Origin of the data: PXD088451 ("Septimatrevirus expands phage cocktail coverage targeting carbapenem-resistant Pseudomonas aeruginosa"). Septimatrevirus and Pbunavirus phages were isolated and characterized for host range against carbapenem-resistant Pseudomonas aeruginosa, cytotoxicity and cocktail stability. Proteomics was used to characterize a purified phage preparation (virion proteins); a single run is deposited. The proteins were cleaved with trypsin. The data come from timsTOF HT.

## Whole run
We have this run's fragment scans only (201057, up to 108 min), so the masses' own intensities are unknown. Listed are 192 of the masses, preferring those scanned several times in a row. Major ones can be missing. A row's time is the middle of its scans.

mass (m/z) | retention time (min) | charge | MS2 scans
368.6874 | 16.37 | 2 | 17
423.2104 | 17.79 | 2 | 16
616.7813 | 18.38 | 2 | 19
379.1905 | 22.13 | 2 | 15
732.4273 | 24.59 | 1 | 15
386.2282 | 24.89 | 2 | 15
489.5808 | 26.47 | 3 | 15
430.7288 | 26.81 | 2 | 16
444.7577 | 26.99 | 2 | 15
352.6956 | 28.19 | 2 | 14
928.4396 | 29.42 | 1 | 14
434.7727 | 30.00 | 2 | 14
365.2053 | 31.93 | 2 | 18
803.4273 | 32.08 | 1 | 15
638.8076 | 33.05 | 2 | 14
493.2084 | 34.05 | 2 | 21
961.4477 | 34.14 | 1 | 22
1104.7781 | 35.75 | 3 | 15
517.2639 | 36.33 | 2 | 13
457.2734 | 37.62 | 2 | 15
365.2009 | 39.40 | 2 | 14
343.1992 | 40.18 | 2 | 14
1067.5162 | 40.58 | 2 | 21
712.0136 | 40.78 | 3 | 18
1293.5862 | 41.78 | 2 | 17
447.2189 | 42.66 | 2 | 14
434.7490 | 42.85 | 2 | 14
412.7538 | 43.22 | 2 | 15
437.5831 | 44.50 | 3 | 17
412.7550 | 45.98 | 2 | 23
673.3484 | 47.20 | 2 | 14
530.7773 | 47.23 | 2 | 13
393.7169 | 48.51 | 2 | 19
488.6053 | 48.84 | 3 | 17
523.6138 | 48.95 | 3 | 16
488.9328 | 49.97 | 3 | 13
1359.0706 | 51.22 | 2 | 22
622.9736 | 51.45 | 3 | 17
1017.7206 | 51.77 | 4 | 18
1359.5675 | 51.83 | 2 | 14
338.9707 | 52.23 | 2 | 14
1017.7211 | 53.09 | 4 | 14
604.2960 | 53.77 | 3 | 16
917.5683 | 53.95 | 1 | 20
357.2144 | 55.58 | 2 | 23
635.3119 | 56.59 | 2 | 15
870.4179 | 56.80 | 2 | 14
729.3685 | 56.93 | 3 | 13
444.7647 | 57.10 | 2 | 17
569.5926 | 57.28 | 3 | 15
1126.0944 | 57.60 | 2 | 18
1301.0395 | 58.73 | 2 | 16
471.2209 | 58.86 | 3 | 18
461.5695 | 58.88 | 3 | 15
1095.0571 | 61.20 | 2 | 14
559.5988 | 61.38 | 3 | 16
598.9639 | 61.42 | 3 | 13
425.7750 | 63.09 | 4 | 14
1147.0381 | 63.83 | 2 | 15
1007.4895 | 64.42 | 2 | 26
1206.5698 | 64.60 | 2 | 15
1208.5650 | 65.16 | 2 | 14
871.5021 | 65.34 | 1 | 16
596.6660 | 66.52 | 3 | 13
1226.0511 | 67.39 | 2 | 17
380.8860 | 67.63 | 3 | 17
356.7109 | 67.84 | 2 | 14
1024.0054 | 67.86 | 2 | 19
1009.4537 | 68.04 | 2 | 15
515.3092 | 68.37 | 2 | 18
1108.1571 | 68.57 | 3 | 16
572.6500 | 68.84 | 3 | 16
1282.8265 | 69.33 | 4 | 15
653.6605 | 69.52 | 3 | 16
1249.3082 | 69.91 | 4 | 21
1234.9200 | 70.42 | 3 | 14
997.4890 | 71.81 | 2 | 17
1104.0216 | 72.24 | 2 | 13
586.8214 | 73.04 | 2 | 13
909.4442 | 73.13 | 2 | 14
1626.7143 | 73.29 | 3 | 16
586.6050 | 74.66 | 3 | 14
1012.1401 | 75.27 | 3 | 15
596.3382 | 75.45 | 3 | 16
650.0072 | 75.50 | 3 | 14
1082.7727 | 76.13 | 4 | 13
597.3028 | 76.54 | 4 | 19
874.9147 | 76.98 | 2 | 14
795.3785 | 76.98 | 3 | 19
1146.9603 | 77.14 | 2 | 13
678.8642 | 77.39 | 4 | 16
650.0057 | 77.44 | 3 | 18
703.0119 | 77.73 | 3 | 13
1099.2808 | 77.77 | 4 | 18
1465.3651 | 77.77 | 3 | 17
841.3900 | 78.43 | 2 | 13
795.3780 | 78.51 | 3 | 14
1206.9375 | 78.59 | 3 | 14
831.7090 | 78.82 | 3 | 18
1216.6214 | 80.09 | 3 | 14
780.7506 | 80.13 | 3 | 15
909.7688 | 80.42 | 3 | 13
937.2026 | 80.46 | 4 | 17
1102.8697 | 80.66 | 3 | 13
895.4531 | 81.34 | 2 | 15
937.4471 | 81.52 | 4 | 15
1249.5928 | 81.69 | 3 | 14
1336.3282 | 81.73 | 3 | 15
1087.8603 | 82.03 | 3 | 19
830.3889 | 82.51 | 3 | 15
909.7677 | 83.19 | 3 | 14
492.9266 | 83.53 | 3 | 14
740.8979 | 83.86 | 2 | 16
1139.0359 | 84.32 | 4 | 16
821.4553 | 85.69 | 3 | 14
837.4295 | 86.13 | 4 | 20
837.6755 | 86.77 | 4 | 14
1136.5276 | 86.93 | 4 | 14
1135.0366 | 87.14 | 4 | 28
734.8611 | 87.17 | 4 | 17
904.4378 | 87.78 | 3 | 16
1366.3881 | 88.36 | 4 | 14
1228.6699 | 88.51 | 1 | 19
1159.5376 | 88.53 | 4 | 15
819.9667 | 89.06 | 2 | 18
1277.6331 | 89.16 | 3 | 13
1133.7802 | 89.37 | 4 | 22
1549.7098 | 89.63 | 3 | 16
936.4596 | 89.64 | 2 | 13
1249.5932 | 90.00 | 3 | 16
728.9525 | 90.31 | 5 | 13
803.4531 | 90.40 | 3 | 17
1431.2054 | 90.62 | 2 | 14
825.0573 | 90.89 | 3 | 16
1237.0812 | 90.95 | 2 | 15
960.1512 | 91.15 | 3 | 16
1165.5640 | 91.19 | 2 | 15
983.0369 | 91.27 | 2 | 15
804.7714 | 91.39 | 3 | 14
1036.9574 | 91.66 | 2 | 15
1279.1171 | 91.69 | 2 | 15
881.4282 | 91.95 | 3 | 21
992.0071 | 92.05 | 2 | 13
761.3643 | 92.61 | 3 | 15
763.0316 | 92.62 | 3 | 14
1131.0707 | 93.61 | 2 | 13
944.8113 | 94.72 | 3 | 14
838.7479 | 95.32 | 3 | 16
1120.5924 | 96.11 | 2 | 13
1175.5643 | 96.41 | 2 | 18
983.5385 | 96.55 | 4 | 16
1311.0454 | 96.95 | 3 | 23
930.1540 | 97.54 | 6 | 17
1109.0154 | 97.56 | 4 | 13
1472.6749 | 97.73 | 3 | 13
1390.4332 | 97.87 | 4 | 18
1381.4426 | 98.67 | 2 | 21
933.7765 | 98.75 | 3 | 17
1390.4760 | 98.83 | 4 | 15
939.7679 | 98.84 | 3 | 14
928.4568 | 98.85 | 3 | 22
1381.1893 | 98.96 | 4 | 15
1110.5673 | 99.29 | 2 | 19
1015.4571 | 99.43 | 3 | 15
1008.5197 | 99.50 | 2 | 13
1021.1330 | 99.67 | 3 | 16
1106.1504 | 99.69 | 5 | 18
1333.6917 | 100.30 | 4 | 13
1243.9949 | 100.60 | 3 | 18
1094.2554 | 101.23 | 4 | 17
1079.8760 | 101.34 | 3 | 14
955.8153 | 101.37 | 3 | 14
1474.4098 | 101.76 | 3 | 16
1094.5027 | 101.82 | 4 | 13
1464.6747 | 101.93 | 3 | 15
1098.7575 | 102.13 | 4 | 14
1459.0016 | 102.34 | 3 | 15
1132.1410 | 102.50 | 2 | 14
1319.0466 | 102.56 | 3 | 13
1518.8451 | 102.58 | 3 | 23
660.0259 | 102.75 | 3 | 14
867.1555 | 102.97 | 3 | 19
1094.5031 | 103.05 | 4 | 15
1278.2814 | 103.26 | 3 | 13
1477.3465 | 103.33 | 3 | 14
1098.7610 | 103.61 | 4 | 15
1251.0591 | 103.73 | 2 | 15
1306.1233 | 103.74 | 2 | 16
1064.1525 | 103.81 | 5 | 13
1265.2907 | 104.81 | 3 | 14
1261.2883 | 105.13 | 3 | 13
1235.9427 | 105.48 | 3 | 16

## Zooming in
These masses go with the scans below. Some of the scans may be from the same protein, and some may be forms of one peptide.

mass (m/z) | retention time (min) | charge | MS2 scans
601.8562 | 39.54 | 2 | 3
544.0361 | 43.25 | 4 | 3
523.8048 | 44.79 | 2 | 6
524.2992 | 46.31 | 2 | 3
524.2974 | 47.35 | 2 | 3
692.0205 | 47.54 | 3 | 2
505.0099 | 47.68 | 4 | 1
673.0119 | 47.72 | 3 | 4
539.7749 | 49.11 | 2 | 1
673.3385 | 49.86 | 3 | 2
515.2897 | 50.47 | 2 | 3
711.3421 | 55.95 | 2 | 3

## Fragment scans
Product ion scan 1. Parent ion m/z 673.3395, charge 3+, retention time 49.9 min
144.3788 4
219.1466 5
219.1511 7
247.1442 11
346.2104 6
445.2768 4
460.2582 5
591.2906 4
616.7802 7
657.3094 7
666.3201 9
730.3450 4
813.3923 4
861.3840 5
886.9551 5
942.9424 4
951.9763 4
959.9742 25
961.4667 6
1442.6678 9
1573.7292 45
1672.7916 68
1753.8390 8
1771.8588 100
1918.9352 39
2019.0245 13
Peptide call: VFVVNQVNKEGQ[Deamidated]FDEHK
Match confidence: tentative
Competing matches: VFVVNQVN[Deamidated]KEGQFDEHK (tentative)
Same sequence; the site is what is uncertain.
Interpreted peaks for the first candidate:
1771.8588 → y15
1672.7916 → y14
1573.7292 → y13
1918.9352 → y16
959.9742 → y16^2
247.1442 → b2
666.3201 → y11^2
1442.6678 → y12-NH3
1753.8390 → y15-H2O
616.7802 → y10^2
219.1511 → a2
657.3094 → y5-H2O
346.2104 → b3
861.3840 → y7
460.2582 → int. FVVN
591.2906 → y15^3
730.3450 → y12^2
445.2768 → b4

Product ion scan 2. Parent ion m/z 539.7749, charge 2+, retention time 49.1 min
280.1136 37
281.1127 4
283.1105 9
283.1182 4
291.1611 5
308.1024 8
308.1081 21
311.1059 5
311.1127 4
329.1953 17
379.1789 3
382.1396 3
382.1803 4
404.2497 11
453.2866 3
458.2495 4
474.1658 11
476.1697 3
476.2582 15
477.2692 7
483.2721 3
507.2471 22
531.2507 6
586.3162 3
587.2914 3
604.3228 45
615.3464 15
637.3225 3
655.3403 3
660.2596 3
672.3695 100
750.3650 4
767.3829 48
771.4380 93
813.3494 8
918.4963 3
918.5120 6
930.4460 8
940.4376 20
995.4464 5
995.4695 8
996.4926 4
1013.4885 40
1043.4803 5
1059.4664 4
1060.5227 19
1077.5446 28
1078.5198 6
Peptide call: C[Carbamidomethyl]FVGPNLGSK
Match confidence: firm
Interpreted peaks:
672.3695 → y7
771.4380 → y8
280.1136 → a2
308.1081 → b2
615.3464 → y6
404.2497 → y4
531.2507 → parent-NH3^2
918.5120 → y9
291.1611 → y3
655.3403 → y7-NH3
379.1789 → a3

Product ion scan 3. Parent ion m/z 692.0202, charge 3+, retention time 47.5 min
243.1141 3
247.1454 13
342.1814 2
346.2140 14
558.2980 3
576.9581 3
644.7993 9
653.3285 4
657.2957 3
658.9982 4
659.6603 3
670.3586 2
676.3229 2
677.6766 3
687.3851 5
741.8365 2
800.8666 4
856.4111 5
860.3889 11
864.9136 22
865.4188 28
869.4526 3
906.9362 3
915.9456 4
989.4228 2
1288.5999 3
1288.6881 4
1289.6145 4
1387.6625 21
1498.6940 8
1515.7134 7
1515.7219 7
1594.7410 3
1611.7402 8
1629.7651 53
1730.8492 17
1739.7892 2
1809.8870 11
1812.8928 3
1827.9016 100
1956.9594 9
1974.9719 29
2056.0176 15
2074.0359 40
Peptide call: VFVVNQVNK[Carbamidomethyl]EGQFDEHK
Match confidence: fair
Interpreted peaks:
1827.9016 → y15
1629.7651 → y13
2074.0359 → parent
1974.9719 → y16
865.4188 → y14^2+i
864.9136 → y14^2
1387.6625 → y11
346.2140 → b3
247.1454 → b2
1809.8870 → y15-H2O
860.3889 → y7
1956.9594 → y16-H2O
644.7993 → y10^2
1611.7402 → y13-H2O
1498.6940 → y12-NH3
1515.7219 → y12
856.4111 → y14-NH3^2
687.3851 → b6
1289.6145 → y10+i
658.9982 → y16^3
1288.5999 → y10
657.2957 → y5-H2O
989.4228 → y8
670.3586 → b6-NH3

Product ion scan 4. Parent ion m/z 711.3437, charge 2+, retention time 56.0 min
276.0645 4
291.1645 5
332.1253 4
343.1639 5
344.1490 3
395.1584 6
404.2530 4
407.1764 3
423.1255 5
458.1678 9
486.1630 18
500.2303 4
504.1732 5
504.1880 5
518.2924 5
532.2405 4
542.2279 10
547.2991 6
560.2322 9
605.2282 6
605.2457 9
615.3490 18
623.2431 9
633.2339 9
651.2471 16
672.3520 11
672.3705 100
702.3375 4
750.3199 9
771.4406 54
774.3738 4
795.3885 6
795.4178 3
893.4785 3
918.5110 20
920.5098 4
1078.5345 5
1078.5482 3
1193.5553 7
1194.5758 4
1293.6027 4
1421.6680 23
Compared with scan 2, this peptide measures about 343.14 Da heavier. Shared peaks include scan 2's y3, y4, y6, y7, y8 and y9. Shifted by that mass: that scan's b2 to 651.2471 (b5 here).
Peptide call: EVDC[Carbamidomethyl]FVGPNLGSK
Match confidence: firm
Interpreted peaks:
672.3705 → y7
771.4406 → y8
918.5110 → y9
615.3490 → y6
486.1630 → b4-H2O
651.2471 → b5
750.3199 → b6
633.2339 → b5-H2O
1193.5553 → y11
504.1732 → b4
291.1645 → y3
1078.5345 → y10
518.2924 → y5
276.0645 → int. DC[Carbamidomethyl]
702.3375 → parent-H2O^2
404.2530 → y4
344.1490 → b3
407.1764 → int. C[Carbamidomethyl]FV

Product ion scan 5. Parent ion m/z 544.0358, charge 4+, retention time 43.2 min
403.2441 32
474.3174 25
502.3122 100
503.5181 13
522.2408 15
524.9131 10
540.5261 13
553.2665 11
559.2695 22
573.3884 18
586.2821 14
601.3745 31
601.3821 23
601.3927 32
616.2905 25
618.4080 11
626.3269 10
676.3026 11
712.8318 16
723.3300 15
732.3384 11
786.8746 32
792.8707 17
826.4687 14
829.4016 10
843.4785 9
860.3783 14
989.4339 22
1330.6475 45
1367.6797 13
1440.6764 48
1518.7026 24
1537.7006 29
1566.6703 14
Peptide call: RVFVVNQVNKEGQFDEHK
Match confidence: good
Interpreted peaks:
502.3122 → b4
1440.6764 → y12-H2O
1330.6475 → y11
786.8746 → y13^2
403.2441 → b3
474.3174 → a4
616.2905 → y10^2
601.3821 → b5
989.4339 → y8
559.2695 → y9^2
573.3884 → a5
860.3783 → y7
826.4687 → b7-NH3
524.9131 → y13^3
843.4785 → b7

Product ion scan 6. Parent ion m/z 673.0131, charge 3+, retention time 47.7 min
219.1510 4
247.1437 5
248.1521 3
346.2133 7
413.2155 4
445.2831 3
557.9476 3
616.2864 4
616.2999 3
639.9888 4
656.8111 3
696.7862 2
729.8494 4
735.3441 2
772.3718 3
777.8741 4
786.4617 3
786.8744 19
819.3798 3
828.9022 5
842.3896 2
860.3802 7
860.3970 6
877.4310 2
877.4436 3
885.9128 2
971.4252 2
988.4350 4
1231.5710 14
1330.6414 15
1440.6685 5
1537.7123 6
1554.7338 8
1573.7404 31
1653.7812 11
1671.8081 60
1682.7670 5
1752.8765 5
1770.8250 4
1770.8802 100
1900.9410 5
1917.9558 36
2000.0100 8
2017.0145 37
Compared with scan 5, the neutral mass is about 156.10 Da lighter. The peaks in common include that scan's y7, y10^2, y11 and y13^2. Shifted by that mass: scan 5's b3 to 247.1437 (b2 here), b4 to 346.2133 (b3 here), b5 to 445.2831 (b4 here).
Peptide call: VFVVNQVNKEGQFDEHK
Match confidence: firm
Interpreted peaks:
1770.8802 → y15
1671.8081 → y14
2017.0145 → parent
1917.9558 → y16
786.8744 → y13^2
1330.6414 → y11
1231.5710 → y10
1653.7812 → y14-H2O
1554.7338 → y13-H2O
346.2133 → b3
860.3970 → y7
247.1437 → b2
1752.8765 → y15-H2O
1440.6685 → y12-H2O
1900.9410 → y16-NH3
616.2864 → y10^2
639.9888 → y16^3
413.2155 → y3
219.1510 → a2
729.8494 → y12^2
777.8741 → y13-H2O^2
445.2831 → b4
656.8111 → y11-H2O^2
786.4617 → b7
877.4310 → y15-NH3^2
971.4252 → y8-H2O
842.3896 → y7-H2O

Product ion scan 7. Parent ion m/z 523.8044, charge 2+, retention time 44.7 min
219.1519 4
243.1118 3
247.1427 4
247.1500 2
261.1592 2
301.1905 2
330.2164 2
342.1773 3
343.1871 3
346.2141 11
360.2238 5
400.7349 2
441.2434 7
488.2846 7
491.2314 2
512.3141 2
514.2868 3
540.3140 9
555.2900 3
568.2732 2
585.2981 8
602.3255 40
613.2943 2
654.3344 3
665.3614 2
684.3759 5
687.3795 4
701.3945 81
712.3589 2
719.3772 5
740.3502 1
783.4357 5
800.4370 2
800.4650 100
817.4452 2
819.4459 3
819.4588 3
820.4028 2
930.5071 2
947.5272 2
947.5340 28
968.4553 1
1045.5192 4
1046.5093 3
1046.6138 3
Against scan 6, this peptide measures about 970.42 Da lighter. The peaks in common include that scan's b2 and b3. Shifted by that mass: that scan's y11 to 360.2238 (y3 here), y14 to 701.3945 (y6 here), y15 to 800.4650 (y7 here), y16 to 947.5340 (y8 here).
Peptide call: VFVVNQVNK
Match confidence: firm
Interpreted peaks:
800.4650 → y7
701.3945 → y6
602.3255 → y5
947.5340 → y8
346.2141 → b3
585.2981 → y5-NH3
441.2434 → int. VVNQ
488.2846 → y4
783.4357 → y7-NH3
684.3759 → y6-NH3
360.2238 → y3
687.3795 → b6
219.1519 → a2
247.1427 → b2
342.1773 → int. VNQ
400.7349 → y7^2
261.1592 → y2
930.5071 → y8-NH3

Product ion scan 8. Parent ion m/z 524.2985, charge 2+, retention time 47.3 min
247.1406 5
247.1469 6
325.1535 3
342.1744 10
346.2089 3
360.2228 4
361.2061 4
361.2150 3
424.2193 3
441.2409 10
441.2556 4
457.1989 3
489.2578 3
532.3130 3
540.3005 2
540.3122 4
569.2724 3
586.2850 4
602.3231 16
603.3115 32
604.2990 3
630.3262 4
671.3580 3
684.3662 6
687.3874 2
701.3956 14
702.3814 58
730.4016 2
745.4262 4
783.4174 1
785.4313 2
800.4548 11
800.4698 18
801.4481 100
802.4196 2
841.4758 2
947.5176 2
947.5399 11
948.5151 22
Relative to scan 7, the neutral mass is about 0.99 Da heavier. Shared peaks include that scan's b2, b3 and b6. Shifted by that mass: scan 7's y3 to 361.2061, y5 to 603.3115, y6 to 702.3814, y7 to 801.4481, y8 to 948.5151.
Peptide call: VFVVNQVN[Deamidated]K
Match confidence: good
Competing matches: VFVVN[Deamidated]QVNK (speculative)
Same sequence; the site is what is uncertain.
Interpreted peaks for the first candidate:
801.4481 → y7
702.3814 → y6
603.3115 → y5
948.5151 → y8
247.1469 → b2
586.2850 → y5-NH3
361.2061 → y3
346.2089 → b3
489.2578 → y4
687.3874 → b6

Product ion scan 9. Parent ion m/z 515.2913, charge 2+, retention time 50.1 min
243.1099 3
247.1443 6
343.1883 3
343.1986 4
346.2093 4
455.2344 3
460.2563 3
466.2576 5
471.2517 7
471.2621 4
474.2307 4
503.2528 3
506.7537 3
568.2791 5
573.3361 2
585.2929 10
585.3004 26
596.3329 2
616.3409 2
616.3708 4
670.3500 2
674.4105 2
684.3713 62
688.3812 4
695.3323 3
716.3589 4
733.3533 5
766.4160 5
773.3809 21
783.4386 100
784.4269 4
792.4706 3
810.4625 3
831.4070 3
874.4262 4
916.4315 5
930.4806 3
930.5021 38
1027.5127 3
Against scan 7, the neutral mass is about 17.03 Da lighter. The peaks in common include that scan's b2 and b3. Shifted by that mass: scan 7's y3 to 343.1986, y4 to 471.2517, y5 to 585.3004, y6 to 684.3713, y7 to 783.4386.
Peptide call: VFVVNQVN[Ammonia-loss]K
Match confidence: tentative
Competing matches: VFVVNQ[Ammonia-loss]VNK (speculative); VFVVN[Ammonia-loss]QVNK (speculative)
Same sequence; the site is what is uncertain.
Interpreted peaks for the first candidate:
783.4386 → y7
684.3713 → y6
930.5021 → y8
585.3004 → y5
471.2517 → y4
247.1443 → b2
766.4160 → y7-NH3
568.2791 → y5-NH3
346.2093 → b3
343.1986 → y3
460.2563 → int. FVVN
243.1099 → int. NQ
670.3500 → b6-NH3

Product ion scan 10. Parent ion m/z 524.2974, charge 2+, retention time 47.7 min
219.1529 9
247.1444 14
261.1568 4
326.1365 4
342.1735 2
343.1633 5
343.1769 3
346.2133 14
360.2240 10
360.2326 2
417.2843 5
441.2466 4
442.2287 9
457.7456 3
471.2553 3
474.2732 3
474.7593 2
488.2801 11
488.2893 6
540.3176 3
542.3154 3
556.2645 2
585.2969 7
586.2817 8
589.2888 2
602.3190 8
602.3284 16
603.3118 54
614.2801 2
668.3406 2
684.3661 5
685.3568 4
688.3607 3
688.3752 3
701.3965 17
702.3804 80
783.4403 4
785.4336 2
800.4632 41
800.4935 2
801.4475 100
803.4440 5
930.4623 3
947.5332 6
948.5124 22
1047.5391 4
The same precursor as scan 8 and at about the same time. A modification may sit on another residue here, which would move the fragments between the two sites. The peaks in common include that scan's b2, b3, y5, y6, y7 and y8.
Peptide call: VFVVN[Deamidated]QVNK
Match confidence: good
Interpreted peaks:
801.4475 → y7
702.3804 → y6
603.3118 → y5
948.5124 → y8
346.2133 → b3
247.1444 → b2
488.2801 → y4
360.2240 → y3
219.1529 → a2
442.2287 → int. VVN[Deamidated]Q
586.2817 → y5-NH3
343.1633 → int. VN[Deamidated]Q
685.3568 → y6-NH3
261.1568 → y2
688.3607 → b6
471.2553 → y4-NH3
343.1769 → y6-NH3^2
474.7593 → y8^2

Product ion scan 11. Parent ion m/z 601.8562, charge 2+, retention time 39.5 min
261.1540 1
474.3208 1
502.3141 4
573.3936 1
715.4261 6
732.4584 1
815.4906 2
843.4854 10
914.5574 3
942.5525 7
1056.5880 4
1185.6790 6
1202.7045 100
Against scan 7, this peptide measures about 156.10 Da heavier. Shared peaks include scan 7's y2. Shifted by that mass: that scan's b3 to 502.3141 (b4 here), b6 to 843.4854 (b7 here).
Peptide call: RVFVVNQVNK
Match confidence: firm
Interpreted peaks:
1202.7045 → parent
843.4854 → b7
942.5525 → b8
715.4261 → b6
502.3141 → b4
1056.5880 → b9
914.5574 → a8
815.4906 → a7
261.1540 → y2
474.3208 → a4

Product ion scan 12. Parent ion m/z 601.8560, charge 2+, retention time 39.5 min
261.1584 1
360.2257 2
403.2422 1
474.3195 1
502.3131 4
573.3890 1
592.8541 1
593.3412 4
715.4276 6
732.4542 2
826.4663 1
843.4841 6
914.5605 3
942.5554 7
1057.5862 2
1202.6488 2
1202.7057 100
Same precursor as scan 11 and at about the same time. The peaks in common include that scan's b4, b6, b7, b8 and y2.
Peptide call: RVFVVNQVNK
Match confidence: firm
Interpreted peaks:
1202.7057 → parent
942.5554 → b8
843.4841 → b7
715.4276 → b6
593.3412 → parent-NH3^2
502.3131 → b4
914.5605 → a8
360.2257 → y3
261.1584 → y2
474.3195 → a4
826.4663 → b7-NH3
592.8541 → parent-H2O^2
403.2422 → b3

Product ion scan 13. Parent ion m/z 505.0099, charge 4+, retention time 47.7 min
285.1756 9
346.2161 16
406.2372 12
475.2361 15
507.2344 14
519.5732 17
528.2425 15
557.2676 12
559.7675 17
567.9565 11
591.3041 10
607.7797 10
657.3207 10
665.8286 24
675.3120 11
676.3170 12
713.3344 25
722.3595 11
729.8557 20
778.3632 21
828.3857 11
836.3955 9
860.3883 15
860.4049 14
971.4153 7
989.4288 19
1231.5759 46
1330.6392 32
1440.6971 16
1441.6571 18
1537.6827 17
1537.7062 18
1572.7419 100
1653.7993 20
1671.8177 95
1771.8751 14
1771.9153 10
Same neutral mass as scan 6, at another charge and at about the same time. Shared peaks include scan 6's b3, y7, y10, y11, y12^2 and y14.
Peptide call: VFVVNQVNKEGQFDEHK
Match confidence: firm
Interpreted peaks:
1572.7419 → y13
1671.8177 → y14
1231.5759 → y10
1330.6392 → y11
665.8286 → y11^2
778.3632 → y13-NH3^2
1653.7993 → y14-H2O
729.8557 → y12^2
989.4288 → y8
1441.6571 → y12-NH3
1440.6971 → y12-H2O
346.2161 → b3
528.2425 → y4
860.3883 → y7
675.3120 → y5
657.3207 → y11-NH3^2
607.7797 → y10-NH3^2
971.4153 → y8-H2O

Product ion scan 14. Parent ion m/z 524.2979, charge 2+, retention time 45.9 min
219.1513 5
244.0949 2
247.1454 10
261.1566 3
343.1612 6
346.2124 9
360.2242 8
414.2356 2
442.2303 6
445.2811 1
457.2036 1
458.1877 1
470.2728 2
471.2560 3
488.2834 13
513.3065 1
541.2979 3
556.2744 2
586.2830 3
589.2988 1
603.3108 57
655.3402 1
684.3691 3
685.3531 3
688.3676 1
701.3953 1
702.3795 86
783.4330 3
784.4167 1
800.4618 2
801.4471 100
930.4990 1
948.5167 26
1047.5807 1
The same precursor as scan 10, but 2 min earlier. Shared peaks include scan 10's b6, y2, y3, y4, y5, y6, y7 and y8.
Peptide call: VFVVN[Deamidated]QVNK
Match confidence: firm
Interpreted peaks:
801.4471 → y7
702.3795 → y6
603.3108 → y5
948.5167 → y8
488.2834 → y4
247.1454 → b2
346.2124 → b3
360.2242 → y3
343.1612 → int. VN[Deamidated]Q
442.2303 → int. VVN[Deamidated]Q
219.1513 → a2
685.3531 → y6-NH3
471.2560 → y4-NH3
261.1566 → y2
586.2830 → y5-NH3
244.0949 → int. N[Deamidated]Q
470.2728 → y4-H2O
457.2036 → int. N[Deamidated]QVN
784.4167 → y7-NH3
445.2811 → b4
688.3676 → b6
1047.5807 → parent

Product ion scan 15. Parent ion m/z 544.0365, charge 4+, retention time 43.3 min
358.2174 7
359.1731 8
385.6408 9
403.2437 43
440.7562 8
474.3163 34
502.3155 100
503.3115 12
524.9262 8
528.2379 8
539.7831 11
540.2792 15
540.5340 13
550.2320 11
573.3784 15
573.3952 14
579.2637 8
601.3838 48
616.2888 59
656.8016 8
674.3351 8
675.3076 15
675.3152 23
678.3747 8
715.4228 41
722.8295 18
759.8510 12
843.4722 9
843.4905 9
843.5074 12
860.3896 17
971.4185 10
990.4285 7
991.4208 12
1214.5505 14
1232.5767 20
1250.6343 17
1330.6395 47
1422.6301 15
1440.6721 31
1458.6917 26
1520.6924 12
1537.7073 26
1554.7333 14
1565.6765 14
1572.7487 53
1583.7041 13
The same precursor as scan 5 and at about the same time. The peaks in common include that scan's b3, b4, b5, b7, y7, y10^2, y11 and y13^3.
Peptide call: RVFVVNQVNKEGQFDEHK
Match confidence: firm
Interpreted peaks:
502.3155 → b4
616.2888 → y10^2
1572.7487 → y13
601.3838 → b5
1330.6395 → y11
403.2437 → b3
715.4228 → b6
474.3163 → a4
1440.6721 → y12-H2O
1458.6917 → y12
860.3896 → y7
675.3076 → y5
1214.5505 → y10-NH3
1554.7333 → y13-H2O
539.7831 → parent-NH3^4
971.4185 → y8-H2O
843.4905 → b7
524.9262 → y13^3
528.2379 → y4
358.2174 → b6^2

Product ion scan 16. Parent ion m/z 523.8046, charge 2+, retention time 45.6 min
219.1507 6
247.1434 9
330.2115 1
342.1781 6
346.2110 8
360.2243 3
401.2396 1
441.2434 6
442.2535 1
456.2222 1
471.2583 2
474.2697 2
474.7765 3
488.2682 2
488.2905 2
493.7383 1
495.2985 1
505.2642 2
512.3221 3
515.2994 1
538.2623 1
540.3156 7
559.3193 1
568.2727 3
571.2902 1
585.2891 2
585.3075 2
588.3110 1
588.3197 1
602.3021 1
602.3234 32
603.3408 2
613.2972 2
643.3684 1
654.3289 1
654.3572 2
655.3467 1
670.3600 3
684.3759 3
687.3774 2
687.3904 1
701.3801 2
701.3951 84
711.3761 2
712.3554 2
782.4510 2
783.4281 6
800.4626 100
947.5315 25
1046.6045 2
The same precursor as scan 7. Shared peaks include that scan's b3, b6, y3, y4, y5, y6, y7 and y8.
Peptide call: VFVVNQVNK
Match confidence: firm
Interpreted peaks:
800.4626 → y7
701.3951 → y6
602.3234 → y5
947.5315 → y8
247.1434 → b2
346.2110 → b3
783.4281 → y7-NH3
441.2434 → int. VVNQ
342.1781 → int. VNQ
219.1507 → a2
360.2243 → y3
684.3759 → y6-NH3
670.3600 → b6-NH3
687.3774 → b6
471.2583 → y4-NH3
488.2905 → y4
1046.6045 → parent
474.2697 → y8^2
585.3075 → y5-NH3
515.2994 → parent-NH3^2
559.3193 → b5
456.2222 → int. NQVN

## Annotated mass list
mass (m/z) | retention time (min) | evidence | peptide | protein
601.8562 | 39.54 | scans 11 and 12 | RVFVVNQVNK | Uncharacterized protein (A0A6M4B9T0)
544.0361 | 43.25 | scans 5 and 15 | RVFVVNQVNKEGQFDEHK | Uncharacterized protein (A0A6M4B9T0)
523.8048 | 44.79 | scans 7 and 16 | VFVVNQVNK | Uncharacterized protein (A0A6M4B9T0)
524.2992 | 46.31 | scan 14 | VFVVN[Deamidated]QVNK | Uncharacterized protein (A0A6M4B9T0)
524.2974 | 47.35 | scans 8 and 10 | VFVVN[Deamidated]QVNK | Uncharacterized protein (A0A6M4B9T0)
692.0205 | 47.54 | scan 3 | VFVVNQVNK[Carbamidomethyl]EGQFDEHK (uncertain) | Uncharacterized protein (A0A6M4B9T0), if the peptide is right
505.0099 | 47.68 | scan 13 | VFVVNQVNKEGQFDEHK | Uncharacterized protein (A0A6M4B9T0)
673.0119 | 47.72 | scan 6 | VFVVNQVNKEGQFDEHK | Uncharacterized protein (A0A6M4B9T0)
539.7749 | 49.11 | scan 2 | C[Carbamidomethyl]FVGPNLGSK | Uncharacterized protein (A0A6M4B9T0)
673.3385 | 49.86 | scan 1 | VFVVNQVNKEGQ[Deamidated]FDEHK (site uncertain) | Uncharacterized protein (A0A6M4B9T0)
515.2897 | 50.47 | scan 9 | VFVVNQVN[Ammonia-loss]K (uncertain) | Uncharacterized protein (A0A6M4B9T0), if the peptide is right
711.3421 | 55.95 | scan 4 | EVDC[Carbamidomethyl]FVGPNLGSK | Uncharacterized protein (A0A6M4B9T0)

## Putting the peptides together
- Scans 1, 2, 4, 5, 6, 7, 8, 10, 11, 12, 13, 14, 15 and 16: 6 peptides of Uncharacterized protein (A0A6M4B9T0, Pseudomonas phage Epa15). These scans cover residues 682-712 of its 765 residues. Scans 3 and 9 may belong here too.